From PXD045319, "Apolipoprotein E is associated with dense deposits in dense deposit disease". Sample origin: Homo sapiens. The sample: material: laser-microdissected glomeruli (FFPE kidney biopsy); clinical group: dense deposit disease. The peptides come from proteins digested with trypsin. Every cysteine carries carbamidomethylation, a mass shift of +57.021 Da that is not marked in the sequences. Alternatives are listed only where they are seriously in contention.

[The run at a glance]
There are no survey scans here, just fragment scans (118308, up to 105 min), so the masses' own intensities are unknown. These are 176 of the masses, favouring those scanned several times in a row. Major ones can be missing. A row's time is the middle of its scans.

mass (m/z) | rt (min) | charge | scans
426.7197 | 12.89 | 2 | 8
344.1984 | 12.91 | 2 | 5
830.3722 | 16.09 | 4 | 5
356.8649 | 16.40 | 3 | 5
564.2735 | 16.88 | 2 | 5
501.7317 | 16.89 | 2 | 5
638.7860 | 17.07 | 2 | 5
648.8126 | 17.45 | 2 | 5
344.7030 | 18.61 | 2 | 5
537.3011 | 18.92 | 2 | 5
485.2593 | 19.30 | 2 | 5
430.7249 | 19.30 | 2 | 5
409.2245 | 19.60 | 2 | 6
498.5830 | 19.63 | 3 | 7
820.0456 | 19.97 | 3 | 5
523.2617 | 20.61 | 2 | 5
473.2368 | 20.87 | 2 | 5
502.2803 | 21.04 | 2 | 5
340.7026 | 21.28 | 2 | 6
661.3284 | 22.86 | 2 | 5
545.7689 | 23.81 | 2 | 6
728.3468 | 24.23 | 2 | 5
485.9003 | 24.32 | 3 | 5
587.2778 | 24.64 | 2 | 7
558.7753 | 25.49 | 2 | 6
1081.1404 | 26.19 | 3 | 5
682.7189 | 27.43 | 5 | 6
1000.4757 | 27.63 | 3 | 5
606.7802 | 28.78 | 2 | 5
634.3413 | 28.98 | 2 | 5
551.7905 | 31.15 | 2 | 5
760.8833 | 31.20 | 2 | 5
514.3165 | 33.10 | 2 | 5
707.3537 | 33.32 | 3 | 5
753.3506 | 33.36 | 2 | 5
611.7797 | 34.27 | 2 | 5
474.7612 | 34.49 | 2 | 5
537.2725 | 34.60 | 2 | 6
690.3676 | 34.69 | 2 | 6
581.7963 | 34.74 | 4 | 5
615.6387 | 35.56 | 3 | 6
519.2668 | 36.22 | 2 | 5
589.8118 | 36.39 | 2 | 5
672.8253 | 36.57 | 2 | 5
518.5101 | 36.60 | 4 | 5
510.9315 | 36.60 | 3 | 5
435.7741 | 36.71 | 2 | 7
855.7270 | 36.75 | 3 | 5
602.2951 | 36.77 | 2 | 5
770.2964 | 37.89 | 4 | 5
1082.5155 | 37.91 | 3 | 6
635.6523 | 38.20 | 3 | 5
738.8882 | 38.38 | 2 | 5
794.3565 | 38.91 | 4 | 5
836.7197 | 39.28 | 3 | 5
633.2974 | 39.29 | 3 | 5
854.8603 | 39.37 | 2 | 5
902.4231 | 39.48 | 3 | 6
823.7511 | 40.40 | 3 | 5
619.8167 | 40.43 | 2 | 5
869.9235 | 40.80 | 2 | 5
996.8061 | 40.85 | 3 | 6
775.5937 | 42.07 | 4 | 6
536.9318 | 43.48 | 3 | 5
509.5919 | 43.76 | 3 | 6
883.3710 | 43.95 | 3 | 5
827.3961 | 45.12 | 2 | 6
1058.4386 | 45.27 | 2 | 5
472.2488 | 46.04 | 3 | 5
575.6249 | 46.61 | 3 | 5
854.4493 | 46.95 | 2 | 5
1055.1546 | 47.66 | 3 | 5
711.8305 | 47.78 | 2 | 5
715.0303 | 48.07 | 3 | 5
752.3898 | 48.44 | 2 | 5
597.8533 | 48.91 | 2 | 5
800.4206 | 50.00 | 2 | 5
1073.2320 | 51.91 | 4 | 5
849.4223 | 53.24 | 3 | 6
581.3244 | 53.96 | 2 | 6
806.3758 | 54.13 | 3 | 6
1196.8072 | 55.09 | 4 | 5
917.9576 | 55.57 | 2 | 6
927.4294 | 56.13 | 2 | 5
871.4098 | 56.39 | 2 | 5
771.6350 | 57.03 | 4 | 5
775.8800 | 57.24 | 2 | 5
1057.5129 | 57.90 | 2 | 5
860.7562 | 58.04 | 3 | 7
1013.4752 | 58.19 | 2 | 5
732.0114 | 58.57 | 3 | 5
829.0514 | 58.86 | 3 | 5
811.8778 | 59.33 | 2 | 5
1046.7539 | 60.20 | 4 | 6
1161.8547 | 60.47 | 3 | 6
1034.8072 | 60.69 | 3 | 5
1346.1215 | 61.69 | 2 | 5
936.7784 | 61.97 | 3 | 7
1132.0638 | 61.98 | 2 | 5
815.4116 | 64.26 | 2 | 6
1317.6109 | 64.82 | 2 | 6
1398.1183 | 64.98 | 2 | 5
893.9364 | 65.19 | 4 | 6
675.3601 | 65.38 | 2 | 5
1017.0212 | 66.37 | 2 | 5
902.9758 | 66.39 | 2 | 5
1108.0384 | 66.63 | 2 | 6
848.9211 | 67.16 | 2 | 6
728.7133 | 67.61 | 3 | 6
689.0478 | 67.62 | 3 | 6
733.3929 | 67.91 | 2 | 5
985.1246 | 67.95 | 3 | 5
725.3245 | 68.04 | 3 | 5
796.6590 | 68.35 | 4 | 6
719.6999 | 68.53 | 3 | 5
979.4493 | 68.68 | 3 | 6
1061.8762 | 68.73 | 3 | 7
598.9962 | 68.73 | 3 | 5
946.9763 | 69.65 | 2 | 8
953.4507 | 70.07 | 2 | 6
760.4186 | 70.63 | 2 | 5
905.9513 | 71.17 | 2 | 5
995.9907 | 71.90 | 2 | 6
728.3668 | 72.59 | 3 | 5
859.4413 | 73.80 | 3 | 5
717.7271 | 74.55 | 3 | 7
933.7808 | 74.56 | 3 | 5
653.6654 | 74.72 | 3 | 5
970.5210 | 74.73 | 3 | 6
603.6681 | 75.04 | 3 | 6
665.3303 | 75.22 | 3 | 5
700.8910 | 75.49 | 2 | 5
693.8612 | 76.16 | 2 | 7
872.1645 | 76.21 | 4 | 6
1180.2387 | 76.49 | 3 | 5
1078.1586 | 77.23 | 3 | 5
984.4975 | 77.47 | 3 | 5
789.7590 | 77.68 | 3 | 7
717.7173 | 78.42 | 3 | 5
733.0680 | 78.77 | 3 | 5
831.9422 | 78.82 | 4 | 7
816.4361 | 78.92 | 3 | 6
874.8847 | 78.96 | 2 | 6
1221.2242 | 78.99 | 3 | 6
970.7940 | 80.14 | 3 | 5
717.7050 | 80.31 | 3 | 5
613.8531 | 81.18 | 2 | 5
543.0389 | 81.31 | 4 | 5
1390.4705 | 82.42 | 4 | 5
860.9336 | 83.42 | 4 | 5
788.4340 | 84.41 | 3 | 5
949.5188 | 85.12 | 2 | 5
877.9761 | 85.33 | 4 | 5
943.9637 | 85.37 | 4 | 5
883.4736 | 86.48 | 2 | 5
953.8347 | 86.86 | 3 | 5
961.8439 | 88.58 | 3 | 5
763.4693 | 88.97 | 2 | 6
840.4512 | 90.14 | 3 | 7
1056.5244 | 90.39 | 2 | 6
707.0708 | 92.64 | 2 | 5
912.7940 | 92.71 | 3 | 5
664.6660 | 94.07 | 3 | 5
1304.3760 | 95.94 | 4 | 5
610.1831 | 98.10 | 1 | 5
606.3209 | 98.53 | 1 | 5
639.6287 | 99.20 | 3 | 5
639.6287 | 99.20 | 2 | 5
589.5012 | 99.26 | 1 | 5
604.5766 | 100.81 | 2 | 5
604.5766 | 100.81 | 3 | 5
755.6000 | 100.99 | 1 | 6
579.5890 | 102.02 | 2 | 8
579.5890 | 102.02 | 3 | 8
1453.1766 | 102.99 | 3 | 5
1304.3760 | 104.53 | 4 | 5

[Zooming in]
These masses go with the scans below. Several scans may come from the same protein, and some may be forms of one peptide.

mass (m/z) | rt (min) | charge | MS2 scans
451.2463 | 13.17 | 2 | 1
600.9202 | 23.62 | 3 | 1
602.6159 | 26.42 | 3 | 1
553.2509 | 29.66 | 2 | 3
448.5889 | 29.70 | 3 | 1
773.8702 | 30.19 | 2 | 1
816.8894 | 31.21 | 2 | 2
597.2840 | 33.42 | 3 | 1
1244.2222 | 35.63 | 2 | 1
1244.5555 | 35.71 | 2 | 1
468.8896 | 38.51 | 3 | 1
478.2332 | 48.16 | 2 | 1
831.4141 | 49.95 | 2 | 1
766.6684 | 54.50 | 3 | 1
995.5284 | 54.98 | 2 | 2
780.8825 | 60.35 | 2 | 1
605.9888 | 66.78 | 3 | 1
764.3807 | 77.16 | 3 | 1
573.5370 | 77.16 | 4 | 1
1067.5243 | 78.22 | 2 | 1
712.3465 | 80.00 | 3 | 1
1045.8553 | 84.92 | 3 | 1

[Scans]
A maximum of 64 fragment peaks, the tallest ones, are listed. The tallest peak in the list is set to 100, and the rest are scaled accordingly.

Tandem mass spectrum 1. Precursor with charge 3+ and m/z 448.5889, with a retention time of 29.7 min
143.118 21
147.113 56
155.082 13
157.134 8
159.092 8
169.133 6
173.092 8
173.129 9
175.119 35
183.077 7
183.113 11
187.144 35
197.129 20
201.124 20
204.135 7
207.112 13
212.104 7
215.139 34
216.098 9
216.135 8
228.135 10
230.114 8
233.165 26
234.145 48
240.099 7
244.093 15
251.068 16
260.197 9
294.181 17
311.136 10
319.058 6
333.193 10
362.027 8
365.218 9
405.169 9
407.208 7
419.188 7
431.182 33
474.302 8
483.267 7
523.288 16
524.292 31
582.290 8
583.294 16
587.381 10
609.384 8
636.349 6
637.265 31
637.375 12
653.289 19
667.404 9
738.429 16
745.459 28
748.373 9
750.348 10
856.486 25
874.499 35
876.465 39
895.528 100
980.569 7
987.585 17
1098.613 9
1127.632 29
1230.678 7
Peaks accounted for:
147.113	y1
201.124	y2-NH3
228.135	b2
474.302	y4
745.459	y7
856.486	y8-H2O
874.499	y8
987.585	y9
1098.613	y10-H2O
1230.678	y11
What it could be: {"LNEIEGTLNK(me)AK": "75%", "LNEIEGTLNKAK(me)": "10%"}
The doubt is over which residue is modified.
Source protein: Laminin subunit gamma-1 (LAMC1, P11047)

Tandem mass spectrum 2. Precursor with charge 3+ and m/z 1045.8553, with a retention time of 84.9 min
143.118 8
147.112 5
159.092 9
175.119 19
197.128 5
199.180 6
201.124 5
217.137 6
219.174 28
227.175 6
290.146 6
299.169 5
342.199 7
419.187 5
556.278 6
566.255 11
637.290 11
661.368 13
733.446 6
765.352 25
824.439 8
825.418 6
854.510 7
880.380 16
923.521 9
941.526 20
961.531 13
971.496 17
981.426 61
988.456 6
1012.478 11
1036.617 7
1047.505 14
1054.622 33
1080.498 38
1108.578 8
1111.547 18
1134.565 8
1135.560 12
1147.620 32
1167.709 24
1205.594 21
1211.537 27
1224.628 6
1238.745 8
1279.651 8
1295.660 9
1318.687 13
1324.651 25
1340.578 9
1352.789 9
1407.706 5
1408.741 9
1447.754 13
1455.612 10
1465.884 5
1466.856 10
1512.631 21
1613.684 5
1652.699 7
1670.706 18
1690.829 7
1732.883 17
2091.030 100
Peaks accounted for:
175.119	y1
199.180	int(LI-CO)
201.124	int(SL)
227.175	int(LI)
290.146	y2
419.187	y3
566.255	y4
637.290	y5
733.446	b13 2+
765.352	y6
854.510	b7
880.380	y7
923.521	b8-H2O
941.526	b8
981.426	y8
1036.617	b9-H2O
1054.622	b9
1080.498	y9
1167.709	b10
1211.537	y10
1238.745	b11
1340.578	y11
1352.789	b12
1455.612	y12
1465.884	b13
1512.631	y13
1613.684	y14
1652.699	y15-H2O
1670.706	y15
What it could be: {"VK(me)LQELESLIANLGTGDEMVTDQAFEDR": "65%", "VKLQELE(me)SLIANLGTGDEMVTDQAFEDR": "10%", "VKLQE(me)LESLIANLGTGDEMVTDQAFEDR": "10%"}
The doubt is over which residue is modified.
Source protein: Laminin subunit gamma-1 (LAMC1, P11047)

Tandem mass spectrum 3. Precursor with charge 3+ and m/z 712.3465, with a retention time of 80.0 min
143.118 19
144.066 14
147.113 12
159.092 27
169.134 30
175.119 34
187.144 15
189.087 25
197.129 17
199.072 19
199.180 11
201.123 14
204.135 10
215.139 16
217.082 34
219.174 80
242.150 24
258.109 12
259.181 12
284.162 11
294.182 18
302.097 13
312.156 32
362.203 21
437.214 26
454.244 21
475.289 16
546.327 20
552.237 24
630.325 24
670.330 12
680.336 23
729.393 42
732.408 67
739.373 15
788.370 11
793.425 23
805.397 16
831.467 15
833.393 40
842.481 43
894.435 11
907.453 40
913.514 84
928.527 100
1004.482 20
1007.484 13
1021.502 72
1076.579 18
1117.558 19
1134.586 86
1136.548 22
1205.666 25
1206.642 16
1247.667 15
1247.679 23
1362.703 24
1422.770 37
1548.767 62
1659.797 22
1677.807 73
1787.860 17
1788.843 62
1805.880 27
Peaks accounted for:
175.119	y1
187.144	int(TL-CO)
189.087	a2
197.129	int(TL-H2O)
199.072	b2-H2O
215.139	int(TL)
217.082	b2
242.150	int(LQ)
258.109	int(QE)
302.097	int(AN(deam)D)
312.156	b3-H2O
437.214	y3
552.237	y4
680.336	y5
739.373	y12 2+
793.425	y6
894.435	y15-H2O 2+
907.453	y7
1004.482	y8-NH3
1021.502	y8
1117.558	y9-NH3
1134.586	y9
1247.679	y10
1362.703	y11
1548.767	y13
1659.797	y14-H2O
1677.807	y14
1787.860	y15-H2O
1788.843	y15-NH3
1805.880	y15
What it could be: {"DTLQEAN(deam)DILNNLKDFDR": "95%"}
Source protein: Laminin subunit gamma-1 (LAMC1, P11047)

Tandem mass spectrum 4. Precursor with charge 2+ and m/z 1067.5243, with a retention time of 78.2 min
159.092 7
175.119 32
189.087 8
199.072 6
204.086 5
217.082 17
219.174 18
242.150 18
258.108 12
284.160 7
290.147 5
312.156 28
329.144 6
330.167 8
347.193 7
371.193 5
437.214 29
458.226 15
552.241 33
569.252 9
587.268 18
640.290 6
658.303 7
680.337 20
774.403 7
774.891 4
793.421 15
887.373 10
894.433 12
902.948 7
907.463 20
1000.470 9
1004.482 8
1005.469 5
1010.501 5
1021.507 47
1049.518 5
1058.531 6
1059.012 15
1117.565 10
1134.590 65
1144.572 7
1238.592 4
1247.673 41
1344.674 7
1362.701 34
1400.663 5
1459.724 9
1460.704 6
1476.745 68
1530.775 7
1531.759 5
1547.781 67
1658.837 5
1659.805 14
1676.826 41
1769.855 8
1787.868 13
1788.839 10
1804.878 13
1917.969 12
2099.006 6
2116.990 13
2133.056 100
Against scan 3, the neutral mass is about 0.98 Da lighter. The peaks in common include scan 3's y4, y5, y6, y7, y8, y9, y10 and y11. Shifted by that mass: that scan's y13 to 1547.781, y14 to 1676.826, y15 to 1804.878.
Peaks accounted for:
175.119	y1
189.087	a2
199.072	b2-H2O
217.082	b2
242.150	int(LQ)
258.108	int(QE)
290.147	y2
312.156	b3-H2O
329.144	int(QEA)
330.167	b3
371.193	int(LQE)
437.214	y3
458.226	b4
552.241	y4
569.252	b5-H2O
587.268	b5
640.290	b6-H2O
658.303	b6
680.337	y5
793.421	y6
887.373	b8
894.433	y15-NH3 2+
902.948	y15 2+
907.463	y7
1004.482	y8-NH3
1021.507	y8
1059.012	precursor-NH3 2+
1117.565	y9-NH3
1134.590	y9
1247.673	y10
1362.701	y11
1459.724	y12-NH3
1476.745	y12
1547.781	y13
1659.805	y14-NH3
1676.826	y14
1787.868	y15-NH3
1804.878	y15
1917.969	y16
What it could be: {"DTLQEANDILNNLKDFDR": "99%"}
Source protein: Laminin subunit gamma-1 (LAMC1, P11047)

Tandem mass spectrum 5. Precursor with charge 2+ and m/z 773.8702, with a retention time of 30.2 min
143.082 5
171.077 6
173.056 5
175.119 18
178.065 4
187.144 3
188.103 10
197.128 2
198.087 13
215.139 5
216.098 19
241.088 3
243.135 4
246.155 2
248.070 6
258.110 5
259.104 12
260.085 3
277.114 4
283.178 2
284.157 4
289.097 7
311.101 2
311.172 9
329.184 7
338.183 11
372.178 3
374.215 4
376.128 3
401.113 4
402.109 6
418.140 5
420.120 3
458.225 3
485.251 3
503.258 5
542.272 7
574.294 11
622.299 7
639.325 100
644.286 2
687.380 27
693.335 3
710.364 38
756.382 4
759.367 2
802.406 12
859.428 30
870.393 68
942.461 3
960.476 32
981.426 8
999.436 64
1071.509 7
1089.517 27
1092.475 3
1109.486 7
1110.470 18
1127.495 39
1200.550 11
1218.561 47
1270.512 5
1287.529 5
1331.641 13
Peaks accounted for:
175.119	y1
188.103	a2
198.087	b2-H2O
216.098	b2
246.155	y2
311.172	b3-H2O
329.184	b3
372.178	int(IEE)
374.215	y3
458.225	b4
485.251	y4-H2O
503.258	y4
574.294	y5
687.380	y6
802.406	y7
859.428	y8
942.461	y9-H2O
960.476	y9
1071.509	y10-H2O
1089.517	y10
1200.550	y11-H2O
1218.561	y11
1331.641	y12
What it could be: {"NTIEETGN(deam)LAEQAR": "99%"}
Source protein: Laminin subunit gamma-1 (LAMC1, P11047)

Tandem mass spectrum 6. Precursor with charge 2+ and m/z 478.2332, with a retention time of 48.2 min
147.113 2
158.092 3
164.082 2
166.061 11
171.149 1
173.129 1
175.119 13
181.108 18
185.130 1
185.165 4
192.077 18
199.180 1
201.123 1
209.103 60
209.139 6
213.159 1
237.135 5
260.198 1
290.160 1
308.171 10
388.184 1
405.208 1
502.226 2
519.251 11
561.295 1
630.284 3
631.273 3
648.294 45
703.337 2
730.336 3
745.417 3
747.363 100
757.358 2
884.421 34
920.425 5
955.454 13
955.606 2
Peaks accounted for:
158.092	y1-NH3
175.119	y1
181.108	a2
209.103	b2
209.139	int(HV-CO)
237.135	int(HV)
290.160	b3-H2O
308.171	b3
388.184	y3-NH3
405.208	y3
502.226	y4-NH3
519.251	y4
630.284	y5-H2O
631.273	y5-NH3
648.294	y5
730.336	y6-NH3
747.363	y6
884.421	y7
955.454	precursor
What it could be: {"AHVENTER": "99%"}
Source protein: Laminin subunit gamma-1 (LAMC1, P11047)

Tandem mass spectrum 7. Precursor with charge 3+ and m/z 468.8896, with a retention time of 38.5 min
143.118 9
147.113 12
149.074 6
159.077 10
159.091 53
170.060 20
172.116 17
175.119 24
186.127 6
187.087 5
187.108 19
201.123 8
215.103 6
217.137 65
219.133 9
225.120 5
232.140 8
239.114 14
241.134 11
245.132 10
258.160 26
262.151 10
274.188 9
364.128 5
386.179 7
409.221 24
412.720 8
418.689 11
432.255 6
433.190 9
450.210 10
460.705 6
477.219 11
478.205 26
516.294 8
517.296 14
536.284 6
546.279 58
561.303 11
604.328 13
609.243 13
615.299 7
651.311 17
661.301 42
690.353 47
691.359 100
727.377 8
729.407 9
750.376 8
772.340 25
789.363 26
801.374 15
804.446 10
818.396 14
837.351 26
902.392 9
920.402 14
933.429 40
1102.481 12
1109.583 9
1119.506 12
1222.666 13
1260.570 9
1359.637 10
Peaks accounted for:
147.113	y1
159.091	immonium W
258.160	a2
432.255	y3
561.303	y4
690.353	y5
801.374	y6-NH3
818.396	y6
933.429	y7
1102.481	y8-NH3
1119.506	y8
What it could be: {"WVWDQEEERK": "99%"}
Source protein: LIM domain only protein 7 (LMO7, Q8WWI1)
Likely co-fragmented peptide: QQTHMLDVMQDHFSR, charge 4, m/z 468.97; its peaks: y1 175.119, y2 262.151, y3 409.221, y4 546.279, y5 661.301, y6 789.363, y7 920.402

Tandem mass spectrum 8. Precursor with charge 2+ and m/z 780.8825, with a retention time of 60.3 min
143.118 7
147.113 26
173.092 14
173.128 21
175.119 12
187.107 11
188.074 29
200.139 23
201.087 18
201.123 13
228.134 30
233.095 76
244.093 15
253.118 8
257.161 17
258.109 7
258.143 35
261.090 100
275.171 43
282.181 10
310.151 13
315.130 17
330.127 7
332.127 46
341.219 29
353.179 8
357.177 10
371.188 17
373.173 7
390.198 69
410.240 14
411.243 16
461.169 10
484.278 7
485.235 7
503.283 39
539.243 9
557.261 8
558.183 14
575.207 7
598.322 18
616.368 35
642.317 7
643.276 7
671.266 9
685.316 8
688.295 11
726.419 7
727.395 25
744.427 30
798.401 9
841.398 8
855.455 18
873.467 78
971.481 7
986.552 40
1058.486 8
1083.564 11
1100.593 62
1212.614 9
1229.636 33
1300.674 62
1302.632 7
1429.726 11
Peaks accounted for:
147.113	y1
173.092	int(EA-CO)
200.139	int(NL-CO)
201.087	int(EA)
228.134	int(NL)
233.095	a2
244.093	int(EN)
257.161	y2-H2O
258.109	int(EQ)
258.143	y2-NH3
261.090	b2
275.171	y2
315.130	int(AEN)
330.127	int(EAE)
332.127	b3
357.177	int(ENL)
373.173	y3-NH3
390.198	y3
461.169	b4
484.278	int(LEQL)
485.235	int(NLEQ)
503.283	y4
558.183	b5-NH3
575.207	b5
616.368	y5
671.266	b6-NH3
688.295	b6
726.419	y6-H2O
727.395	y6-NH3
744.427	y6
855.455	y7-H2O
873.467	y7
986.552	y8
1058.486	b9
1083.564	y9-NH3
1100.593	y9
1212.614	y10-NH3
1229.636	y10
1300.674	y11
1429.726	y12
What it could be: {"MEAENLEQLIDQK": "99%"}
Source protein: Laminin subunit gamma-1 (LAMC1, P11047)

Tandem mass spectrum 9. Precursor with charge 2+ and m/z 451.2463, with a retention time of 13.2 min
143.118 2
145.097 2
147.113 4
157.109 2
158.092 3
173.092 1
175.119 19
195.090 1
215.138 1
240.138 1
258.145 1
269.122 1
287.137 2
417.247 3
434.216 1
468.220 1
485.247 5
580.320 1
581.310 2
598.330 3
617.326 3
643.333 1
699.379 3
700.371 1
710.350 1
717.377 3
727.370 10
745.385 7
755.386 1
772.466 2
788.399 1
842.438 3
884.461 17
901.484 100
Peaks accounted for:
157.109	y1-H2O
158.092	y1-NH3
175.119	y1
287.137	y2-NH3
417.247	y3
468.220	b4-NH3
485.247	b4
580.320	b5-H2O
581.310	b5-NH3
598.330	b5
617.326	y5
699.379	a6
710.350	b6-NH3
727.370	b6
745.385	y6
901.484	precursor
What it could be: {"RQAEIER": "99%"}
Source protein: LIM domain only protein 7 (LMO7, Q8WWI1)

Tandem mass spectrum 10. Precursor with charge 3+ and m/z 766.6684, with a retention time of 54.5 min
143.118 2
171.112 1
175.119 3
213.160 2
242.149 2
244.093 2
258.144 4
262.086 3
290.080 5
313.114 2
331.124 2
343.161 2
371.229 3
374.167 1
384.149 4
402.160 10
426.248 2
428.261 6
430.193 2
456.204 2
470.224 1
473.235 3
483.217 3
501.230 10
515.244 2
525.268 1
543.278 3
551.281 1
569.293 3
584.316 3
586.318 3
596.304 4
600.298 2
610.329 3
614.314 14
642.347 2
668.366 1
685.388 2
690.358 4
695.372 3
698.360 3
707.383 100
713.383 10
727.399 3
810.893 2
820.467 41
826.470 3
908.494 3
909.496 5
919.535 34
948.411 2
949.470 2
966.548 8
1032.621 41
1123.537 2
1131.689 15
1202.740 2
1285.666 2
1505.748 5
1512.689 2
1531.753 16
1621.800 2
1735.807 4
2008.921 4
Peaks accounted for:
175.119	y1
262.086	a2
290.080	b2
428.261	y4
810.893	y15 2+
966.548	y9
1285.666	y12
1505.748	y14
1735.807	y16
2008.921	y18
What it could be: {"CELCDDGYFGDPLGRN(deam)GPVR": "90%"}
Source protein: Laminin subunit gamma-1 (LAMC1, P11047)

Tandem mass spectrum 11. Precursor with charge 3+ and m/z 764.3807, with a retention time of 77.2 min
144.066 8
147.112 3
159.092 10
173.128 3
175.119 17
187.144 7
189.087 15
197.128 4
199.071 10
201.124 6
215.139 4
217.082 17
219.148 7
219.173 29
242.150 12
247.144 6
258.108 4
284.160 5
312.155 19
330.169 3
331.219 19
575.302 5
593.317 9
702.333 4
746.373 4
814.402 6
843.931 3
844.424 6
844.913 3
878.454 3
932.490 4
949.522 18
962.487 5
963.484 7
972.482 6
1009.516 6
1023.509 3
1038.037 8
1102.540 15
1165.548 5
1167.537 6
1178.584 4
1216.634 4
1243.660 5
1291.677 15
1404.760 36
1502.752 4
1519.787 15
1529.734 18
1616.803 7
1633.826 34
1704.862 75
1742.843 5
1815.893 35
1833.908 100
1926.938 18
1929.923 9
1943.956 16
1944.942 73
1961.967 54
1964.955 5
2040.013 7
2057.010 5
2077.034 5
Relative to scan 3, this peptide measures about 156.10 Da heavier. Recurring here: that scan's b2 and y1. Shifted by that mass: scan 3's y3 to 593.317 (y4 here), y6 to 949.522 (y7 here), y13 to 1704.862 (y14 here), y14 to 1833.908 (y15 here), y15 to 1961.967 (y16 here).
Peaks accounted for:
175.119	y1
187.144	int(TL-CO)
189.087	a2
197.128	int(TL-H2O)
199.071	b2-H2O
215.139	int(TL)
217.082	b2
242.150	int(LQ)
258.108	int(QE)
312.155	b3-H2O
330.169	b3
331.219	y2
575.302	y4-H2O
593.317	y4
843.931	y14-H2O 2+
844.424	y14-NH3 2+
932.490	y7-NH3
949.522	y7
972.482	y16-H2O 2+
1038.037	y17 2+
1178.584	y9
1291.677	y10
1404.760	y11
1502.752	y12-NH3
1519.787	y12
1616.803	y13-NH3
1633.826	y13
1704.862	y14
1815.893	y15-H2O
1833.908	y15
1943.956	y16-H2O
1944.942	y16-NH3
1961.967	y16
What it could be: {"DTLQEANDILNN(deam)LKDFDRR": "85%", "DTLQEANDILN(deam)NLKDFDRR": "10%"}
The doubt is over which residue is modified.
Source protein: Laminin subunit gamma-1 (LAMC1, P11047)

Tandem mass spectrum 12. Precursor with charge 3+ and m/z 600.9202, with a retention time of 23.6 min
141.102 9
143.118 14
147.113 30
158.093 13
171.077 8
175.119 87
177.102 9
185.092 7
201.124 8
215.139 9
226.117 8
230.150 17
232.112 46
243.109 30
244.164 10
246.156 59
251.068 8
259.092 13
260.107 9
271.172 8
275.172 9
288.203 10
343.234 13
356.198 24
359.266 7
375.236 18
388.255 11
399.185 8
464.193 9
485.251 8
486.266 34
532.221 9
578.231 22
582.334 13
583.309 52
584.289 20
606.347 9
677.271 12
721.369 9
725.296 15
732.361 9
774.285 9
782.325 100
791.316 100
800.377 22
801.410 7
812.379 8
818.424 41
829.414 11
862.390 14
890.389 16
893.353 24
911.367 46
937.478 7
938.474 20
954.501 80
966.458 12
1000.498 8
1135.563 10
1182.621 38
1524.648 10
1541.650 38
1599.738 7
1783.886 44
Peaks accounted for:
158.093	y1-NH3
175.119	y1
232.112	a2
260.107	b2
464.193	y3
532.221	int(CK(me)DN)
578.231	y4
677.271	b5
725.296	y5
774.285	b6-NH3
782.325	y6
791.316	b6
862.390	a7
890.389	b7
893.353	y7-H2O
911.367	y7
1541.650	y12
What it could be: {"CVCK(me)DNVEGFNCER": "80%", "CVCKD(me)NVEGFNCER": "5%"}
The doubt is over which residue is modified.
Source protein: Laminin subunit gamma-1 (LAMC1, P11047)

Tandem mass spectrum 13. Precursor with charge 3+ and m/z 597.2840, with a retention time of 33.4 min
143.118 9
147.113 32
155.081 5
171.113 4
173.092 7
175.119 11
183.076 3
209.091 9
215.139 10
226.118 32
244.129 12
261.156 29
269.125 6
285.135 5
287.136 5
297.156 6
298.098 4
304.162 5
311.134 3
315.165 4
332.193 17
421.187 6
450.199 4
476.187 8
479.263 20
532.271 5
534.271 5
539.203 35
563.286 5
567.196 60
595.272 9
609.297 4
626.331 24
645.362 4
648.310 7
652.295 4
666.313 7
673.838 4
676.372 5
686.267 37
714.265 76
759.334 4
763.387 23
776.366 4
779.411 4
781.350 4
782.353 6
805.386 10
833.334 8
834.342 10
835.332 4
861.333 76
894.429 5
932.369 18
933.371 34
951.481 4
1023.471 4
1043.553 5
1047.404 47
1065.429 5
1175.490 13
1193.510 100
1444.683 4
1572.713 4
Peaks accounted for:
173.092	a2
175.119	y1
183.076	b2-H2O
311.134	b3-H2O
421.187	y3
534.271	y4
648.310	y5
673.838	y11 2+
759.334	y6-NH3
776.366	y6
782.353	b7-H2O
1444.683	y12-NH3
1572.713	y13-NH3
What it could be: {"EAQDVK(me)DVDQNLMDR": "35%"}
Source protein: Laminin subunit gamma-1 (LAMC1, P11047), if the peptide is right

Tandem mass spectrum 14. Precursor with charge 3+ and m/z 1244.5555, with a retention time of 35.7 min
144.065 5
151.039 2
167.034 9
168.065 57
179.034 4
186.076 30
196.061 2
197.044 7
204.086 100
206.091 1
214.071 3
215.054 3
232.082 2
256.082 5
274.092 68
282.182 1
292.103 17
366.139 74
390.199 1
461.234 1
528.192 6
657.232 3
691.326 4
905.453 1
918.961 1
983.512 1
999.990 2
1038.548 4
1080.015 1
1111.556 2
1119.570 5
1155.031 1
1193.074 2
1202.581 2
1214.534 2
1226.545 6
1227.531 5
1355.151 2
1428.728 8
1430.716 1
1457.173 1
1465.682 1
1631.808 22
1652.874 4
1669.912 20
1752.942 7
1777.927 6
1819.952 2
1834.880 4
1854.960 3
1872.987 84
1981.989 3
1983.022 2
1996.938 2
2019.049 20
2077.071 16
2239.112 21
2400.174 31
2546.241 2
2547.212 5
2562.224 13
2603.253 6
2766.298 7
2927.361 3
Peaks accounted for:
144.065	ox HexNAc fragment
168.065	ox HexNAc-2H2O
186.076	ox HexNAc-H2O
204.086	ox HexNAc
274.092	ox NeuAc-H2O
282.182	int(IPA)
292.103	ox NeuAc
366.139	ox HexHexNAc
390.199	y3
461.234	y4
528.192	ox Hex2HexNAc
657.232	ox HexHexNAcNeuAc
691.326	y6
905.453	y8
1038.548	Y2 2+
1111.556	Y2+Fuc 2+
1119.570	Y3 2+
1428.728	y13
1669.912	Y0
1872.987	Y1
2019.049	Y1+Fuc
2400.174	Y4
2562.224	Y5
What it could be: {"KIPAIN(HexNAc4Hex5Fuc1NeuAc1)QTITEANEK isolated at M+2": "90%"}
Source protein: Laminin subunit gamma-1 (LAMC1, P11047)

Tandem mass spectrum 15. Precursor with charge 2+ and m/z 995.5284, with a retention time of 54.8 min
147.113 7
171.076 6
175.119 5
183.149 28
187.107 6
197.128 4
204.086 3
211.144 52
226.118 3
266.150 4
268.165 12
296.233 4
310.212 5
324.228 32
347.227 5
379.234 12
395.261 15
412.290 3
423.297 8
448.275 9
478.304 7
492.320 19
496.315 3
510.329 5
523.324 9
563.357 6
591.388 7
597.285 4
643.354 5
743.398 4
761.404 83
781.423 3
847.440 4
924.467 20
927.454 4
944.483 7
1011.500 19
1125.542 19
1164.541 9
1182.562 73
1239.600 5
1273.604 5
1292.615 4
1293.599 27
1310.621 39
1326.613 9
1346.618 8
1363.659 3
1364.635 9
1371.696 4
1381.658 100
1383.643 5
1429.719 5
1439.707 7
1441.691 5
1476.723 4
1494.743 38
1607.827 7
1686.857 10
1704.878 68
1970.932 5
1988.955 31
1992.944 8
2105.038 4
Peaks accounted for:
147.113	y1
183.149	int(PL-CO)
187.107	b2
197.128	int(VP)
211.144	int(PL)
268.165	b3-H2O
310.212	int(VPL)
324.228	int(PLI)
347.227	y3
423.297	int(VPLI)
448.275	y4
478.304	b5-H2O
496.315	b5
523.324	int(PLIAQ)
591.388	b6-H2O
743.398	y7-H2O
761.404	y7
924.467	y8
1011.500	y9
1125.542	y10
1182.562	y11
1292.615	y12-H2O
1293.599	y12-NH3
1310.621	y12
1363.659	y13-H2O
1364.635	y13-NH3
1381.658	y13
1476.723	y14-H2O
1494.743	y14
1607.827	y15
1686.857	y16-H2O
1704.878	y16
What it could be: {"VSVPLIAQGNSYPSETTVK": "99%"}
Source protein: Laminin subunit gamma-1 (LAMC1, P11047)

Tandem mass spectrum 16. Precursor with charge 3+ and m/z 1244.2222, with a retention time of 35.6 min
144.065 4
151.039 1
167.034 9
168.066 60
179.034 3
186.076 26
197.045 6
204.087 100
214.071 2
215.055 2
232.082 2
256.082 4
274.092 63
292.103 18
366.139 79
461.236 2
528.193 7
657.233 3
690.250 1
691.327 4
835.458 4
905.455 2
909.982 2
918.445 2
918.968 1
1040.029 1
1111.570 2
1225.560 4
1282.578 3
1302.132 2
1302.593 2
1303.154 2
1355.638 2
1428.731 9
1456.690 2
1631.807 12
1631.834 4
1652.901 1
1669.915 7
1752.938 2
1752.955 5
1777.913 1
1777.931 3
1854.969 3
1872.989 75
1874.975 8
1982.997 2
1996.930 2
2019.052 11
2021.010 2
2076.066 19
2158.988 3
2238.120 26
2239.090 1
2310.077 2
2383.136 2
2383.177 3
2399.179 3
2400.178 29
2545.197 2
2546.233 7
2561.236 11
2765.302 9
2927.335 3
Peaks accounted for:
144.065	ox HexNAc fragment
168.066	ox HexNAc-2H2O
186.076	ox HexNAc-H2O
204.087	ox HexNAc
274.092	ox NeuAc-H2O
292.103	ox NeuAc
366.139	ox HexHexNAc
461.236	y4
528.193	ox Hex2HexNAc
657.233	ox HexHexNAcNeuAc
691.327	y6
835.458	Y0 2+
905.455	y8
1111.570	Y2+Fuc 2+
1428.731	y13
1669.915	Y0
1872.989	Y1
2019.052	Y1+Fuc
2076.066	Y2
2238.120	Y3
2400.178	Y4
What it could be: {"KIPAIN(HexNAc4Hex5Fuc1NeuAc1)QTITEANEK isolated at M+1": "90%"}
Source protein: Laminin subunit gamma-1 (LAMC1, P11047)

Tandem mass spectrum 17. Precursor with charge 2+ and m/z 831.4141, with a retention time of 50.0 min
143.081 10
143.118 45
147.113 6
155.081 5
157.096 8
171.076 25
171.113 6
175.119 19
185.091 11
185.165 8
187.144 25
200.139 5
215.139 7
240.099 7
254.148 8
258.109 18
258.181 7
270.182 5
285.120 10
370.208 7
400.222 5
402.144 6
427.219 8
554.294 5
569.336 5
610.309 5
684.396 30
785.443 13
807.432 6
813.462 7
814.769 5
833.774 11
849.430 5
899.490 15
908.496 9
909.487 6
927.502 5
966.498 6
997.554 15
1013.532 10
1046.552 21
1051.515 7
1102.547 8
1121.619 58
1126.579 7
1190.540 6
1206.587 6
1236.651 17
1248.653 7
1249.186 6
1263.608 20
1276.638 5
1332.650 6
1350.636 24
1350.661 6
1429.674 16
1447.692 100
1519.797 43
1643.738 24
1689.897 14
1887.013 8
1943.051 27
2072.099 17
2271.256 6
Peaks accounted for:
187.144	a2
215.139	b2
258.181	y2
402.144	int(PSGC)
427.219	int(PSIE)
569.336	y5-H2O
684.396	y6
785.443	y7
899.490	y8
1046.552	y9
1206.587	y10
1263.608	y11
1350.636	y12
1429.674	y13-H2O
1447.692	y13
What it could be: {"TLPSGCFNTPSIEK(me)P": "85%"}
Source protein: Laminin subunit gamma-1 (LAMC1, P11047)

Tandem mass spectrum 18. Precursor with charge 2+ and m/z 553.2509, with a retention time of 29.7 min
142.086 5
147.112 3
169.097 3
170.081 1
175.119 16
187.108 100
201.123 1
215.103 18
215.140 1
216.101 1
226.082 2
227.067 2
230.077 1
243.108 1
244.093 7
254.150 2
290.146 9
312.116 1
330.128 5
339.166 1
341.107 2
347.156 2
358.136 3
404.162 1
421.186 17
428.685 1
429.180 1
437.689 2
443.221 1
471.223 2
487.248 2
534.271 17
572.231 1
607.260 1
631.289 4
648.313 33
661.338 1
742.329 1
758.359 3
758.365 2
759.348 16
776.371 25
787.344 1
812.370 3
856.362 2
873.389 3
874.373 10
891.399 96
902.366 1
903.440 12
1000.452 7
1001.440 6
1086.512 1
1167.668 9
Peaks accounted for:
175.119	y1
187.108	a2
215.103	b2
243.108	int(QN)
244.093	int(DQ)
290.146	y2
312.116	b3-H2O
330.128	b3
358.136	int(DQN)
404.162	y3-NH3
421.186	y3
437.689	y7-NH3 2+
471.223	int(DQNL)
534.271	y4
572.231	b5
631.289	y5-NH3
648.313	y5
758.359	y6-H2O
759.348	y6-NH3
776.371	y6
873.389	y7-H2O
874.373	y7-NH3
891.399	y7
What it could be: {"DVDQNLMDR": "99%"}
Source protein: Laminin subunit gamma-1 (LAMC1, P11047)

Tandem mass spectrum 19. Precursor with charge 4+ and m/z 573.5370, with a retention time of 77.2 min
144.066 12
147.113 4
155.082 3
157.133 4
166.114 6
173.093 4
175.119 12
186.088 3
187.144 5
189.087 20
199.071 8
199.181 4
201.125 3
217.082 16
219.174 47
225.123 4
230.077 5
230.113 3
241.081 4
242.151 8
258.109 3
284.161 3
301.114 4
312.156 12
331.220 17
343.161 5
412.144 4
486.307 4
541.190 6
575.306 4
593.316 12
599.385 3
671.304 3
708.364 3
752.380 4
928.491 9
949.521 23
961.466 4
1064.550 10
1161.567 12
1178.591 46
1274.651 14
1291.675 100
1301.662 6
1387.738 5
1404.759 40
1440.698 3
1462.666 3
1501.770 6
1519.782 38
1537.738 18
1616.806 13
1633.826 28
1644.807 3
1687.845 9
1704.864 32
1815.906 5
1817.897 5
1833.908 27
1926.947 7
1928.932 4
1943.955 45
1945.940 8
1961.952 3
The same neutral mass as scan 11, at another charge and at about the same time. Recurring here: scan 11's y9, y10, y11, y12, y13, y14, y15 and y16.
Peaks accounted for:
166.114	y2 2+
175.119	y1
186.088	int(AN)
189.087	a2
199.071	b2-H2O
217.082	b2
230.077	int(ND)
230.113	int(QE-CO)
242.151	int(LQ)
258.109	int(QE)
301.114	int(AND)
312.156	b3-H2O
331.220	y2
343.161	int(NDI)
575.306	y4-H2O
593.316	y4
949.521	y7
1064.550	y8
1161.567	y9-NH3
1178.591	y9
1274.651	y10-NH3
1291.675	y10
1387.738	y11-NH3
1404.759	y11
1501.770	y12-H2O
1519.782	y12
1616.806	y13-NH3
1633.826	y13
1687.845	y14-NH3
1704.864	y14
1815.906	y15-H2O
1833.908	y15
1943.955	y16-H2O
1961.952	y16
What it could be: {"DTLQEANDILNN(deam)LKDFDRR": "95%"}
Source protein: Laminin subunit gamma-1 (LAMC1, P11047)

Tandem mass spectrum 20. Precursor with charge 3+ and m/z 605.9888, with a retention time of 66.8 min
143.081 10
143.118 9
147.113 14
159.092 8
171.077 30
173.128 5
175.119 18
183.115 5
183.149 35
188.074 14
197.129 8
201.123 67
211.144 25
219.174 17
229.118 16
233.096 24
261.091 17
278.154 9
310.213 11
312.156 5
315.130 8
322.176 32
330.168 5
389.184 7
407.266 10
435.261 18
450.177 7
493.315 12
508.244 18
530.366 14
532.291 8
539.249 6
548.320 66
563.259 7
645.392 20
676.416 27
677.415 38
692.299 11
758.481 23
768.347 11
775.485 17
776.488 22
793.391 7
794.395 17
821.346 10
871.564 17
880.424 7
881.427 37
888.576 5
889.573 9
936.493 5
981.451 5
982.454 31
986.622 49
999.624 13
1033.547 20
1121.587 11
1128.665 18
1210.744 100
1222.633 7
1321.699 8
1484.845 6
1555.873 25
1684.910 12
Relative to scan 8, the neutral mass is about 255.19 Da heavier. The peaks in common include that scan's b2 and y1. Shifted by that mass: scan 8's y2 to 530.366 (y4 here), y3 to 645.392 (y5 here), y4 to 758.481 (y6 here), y5 to 871.564 (y7 here), y6 to 999.624 (y8 here).
Peaks accounted for:
147.113	y1
233.096	a2
261.091	b2
530.366	y4
645.392	y5
758.481	y6
871.564	y7
999.624	y8
1128.665	y9
1484.845	y12
1555.873	y13
1684.910	y14
What it could be: {"MEAENLEQLIDQK(me)LK": "80%"}
Source protein: Laminin subunit gamma-1 (LAMC1, P11047), if the peptide is right

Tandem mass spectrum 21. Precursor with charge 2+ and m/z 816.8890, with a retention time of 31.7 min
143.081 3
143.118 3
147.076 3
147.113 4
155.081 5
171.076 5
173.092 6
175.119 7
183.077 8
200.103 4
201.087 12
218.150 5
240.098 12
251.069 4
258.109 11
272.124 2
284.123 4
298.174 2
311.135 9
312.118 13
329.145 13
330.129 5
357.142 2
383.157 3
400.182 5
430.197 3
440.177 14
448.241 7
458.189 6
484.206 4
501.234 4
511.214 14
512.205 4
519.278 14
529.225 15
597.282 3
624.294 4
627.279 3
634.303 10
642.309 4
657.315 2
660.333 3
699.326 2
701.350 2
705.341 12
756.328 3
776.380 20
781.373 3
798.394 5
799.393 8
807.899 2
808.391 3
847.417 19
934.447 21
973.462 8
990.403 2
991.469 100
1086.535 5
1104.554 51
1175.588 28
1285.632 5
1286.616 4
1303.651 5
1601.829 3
Peaks accounted for:
143.081	int(AA)
147.113	y1
173.092	a2
183.077	b2-H2O
200.103	int(QA)
201.087	b2
218.150	y2
258.109	int(Q(deam)Q)
312.118	b3-H2O
329.145	int(AQ(deam)Q)
330.129	b3
400.182	int(AQ(deam)QA)
440.177	b4-H2O
448.241	y4
458.189	b4
501.234	a5
511.214	b5-H2O
519.278	y5
529.225	b5
624.294	b6-H2O
634.303	y6
642.309	b6
699.326	b7
705.341	y7
776.380	y8
847.417	y9
934.447	y10
973.462	y11-H2O
991.469	y11
1086.535	y12-H2O
1104.554	y12
1175.588	y13
1285.632	y14-H2O
1286.616	y14-NH3
1303.651	y14
What it could be: {"EAQ(deam)QALGSAAADATEAK": "95%"}
Source protein: Laminin subunit gamma-1 (LAMC1, P11047)

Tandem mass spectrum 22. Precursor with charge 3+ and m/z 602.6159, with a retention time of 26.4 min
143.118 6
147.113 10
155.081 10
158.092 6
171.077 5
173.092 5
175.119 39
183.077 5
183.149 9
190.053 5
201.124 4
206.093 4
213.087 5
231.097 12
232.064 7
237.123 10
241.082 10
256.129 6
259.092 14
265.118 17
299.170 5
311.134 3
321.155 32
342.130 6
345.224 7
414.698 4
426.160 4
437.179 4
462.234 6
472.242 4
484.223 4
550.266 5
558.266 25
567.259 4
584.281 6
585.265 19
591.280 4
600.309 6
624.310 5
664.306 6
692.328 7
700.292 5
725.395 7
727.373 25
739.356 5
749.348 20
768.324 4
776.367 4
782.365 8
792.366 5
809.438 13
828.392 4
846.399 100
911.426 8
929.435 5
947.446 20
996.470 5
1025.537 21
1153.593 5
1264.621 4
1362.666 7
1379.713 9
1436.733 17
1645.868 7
Peaks accounted for:
158.092	y1-NH3
173.092	a2
175.119	y1
183.077	b2-H2O
311.134	b3-H2O
426.160	b4-H2O
437.179	y3
550.266	y4
600.309	y5-CH4SO
664.306	y5
739.356	y12 2+
782.365	b7-H2O
792.366	y6
996.470	b9-H2O
1362.666	y11
What it could be: {"EAQDVK(me)DVDQNLM(ox)DR": "80%", "EAQDVKD(me)VDQNLM(ox)DR": "5%"}
The doubt is over which residue is modified.
Source protein: Laminin subunit gamma-1 (LAMC1, P11047)

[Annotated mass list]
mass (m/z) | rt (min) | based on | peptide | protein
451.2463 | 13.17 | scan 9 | RQAEIER | LMO7
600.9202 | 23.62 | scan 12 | CVCK(me)DNVEGFNCER (site uncertain) | LAMC1
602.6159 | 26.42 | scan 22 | EAQDVK(me)DVDQNLM(ox)DR (site uncertain) | LAMC1
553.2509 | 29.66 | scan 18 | DVDQNLMDR | LAMC1
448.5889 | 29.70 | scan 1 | LNEIEGTLNK(me)AK (site uncertain) | LAMC1
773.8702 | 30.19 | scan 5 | NTIEETGN(deam)LAEQAR | LAMC1
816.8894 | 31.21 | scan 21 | EAQ(deam)QALGSAAADATEAK | LAMC1
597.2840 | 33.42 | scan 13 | EAQDVK(me)DVDQNLMDR (only a guess) | LAMC1, if the peptide is right
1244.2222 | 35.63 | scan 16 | KIPAIN(HexNAc4Hex5Fuc1NeuAc1)QTITEANEK isolated at M+1 | LAMC1
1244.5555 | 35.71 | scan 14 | KIPAIN(HexNAc4Hex5Fuc1NeuAc1)QTITEANEK isolated at M+2 | LAMC1
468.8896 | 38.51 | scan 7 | WVWDQEEERK | LMO7
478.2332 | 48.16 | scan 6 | AHVENTER | LAMC1
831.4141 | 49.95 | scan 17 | TLPSGCFNTPSIEK(me)P | LAMC1
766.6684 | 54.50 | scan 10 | CELCDDGYFGDPLGRN(deam)GPVR | LAMC1
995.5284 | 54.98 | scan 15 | VSVPLIAQGNSYPSETTVK | LAMC1
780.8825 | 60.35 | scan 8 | MEAENLEQLIDQK | LAMC1
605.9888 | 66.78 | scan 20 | MEAENLEQLIDQK(me)LK (uncertain) | LAMC1, if the peptide is right
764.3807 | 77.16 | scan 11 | DTLQEANDILNN(deam)LKDFDRR (site uncertain) | LAMC1
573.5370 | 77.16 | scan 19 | DTLQEANDILNN(deam)LKDFDRR | LAMC1
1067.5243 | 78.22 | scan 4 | DTLQEANDILNNLKDFDR | LAMC1
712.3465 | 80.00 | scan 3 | DTLQEAN(deam)DILNNLKDFDR | LAMC1
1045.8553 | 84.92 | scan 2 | VK(me)LQELESLIANLGTGDEMVTDQAFEDR (site uncertain) | LAMC1

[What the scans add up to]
- Scans 1, 2, 3, 4, 5, 6, 8, 10, 11, 12, 14, 15, 16, 17, 18, 19, 21 and 22: 15 peptides of Laminin subunit gamma-1 (LAMC1, P11047). These scans cover residues 463-476, 604-622, 804-823, 1047-1074, 1088-1102, 1122-1143, 1291-1303, 1358-1376, 1390-1404, 1407-1423, 1535-1546 and 1595-1609 of its 1609 residues. Scans 13 and 20 may belong here too.
- Scans 7 and 9: 2 peptides of LIM domain only protein 7 (LMO7, Q8WWI1). These scans cover residues 1223-1232 and 1379-1385 of its 1683 residues.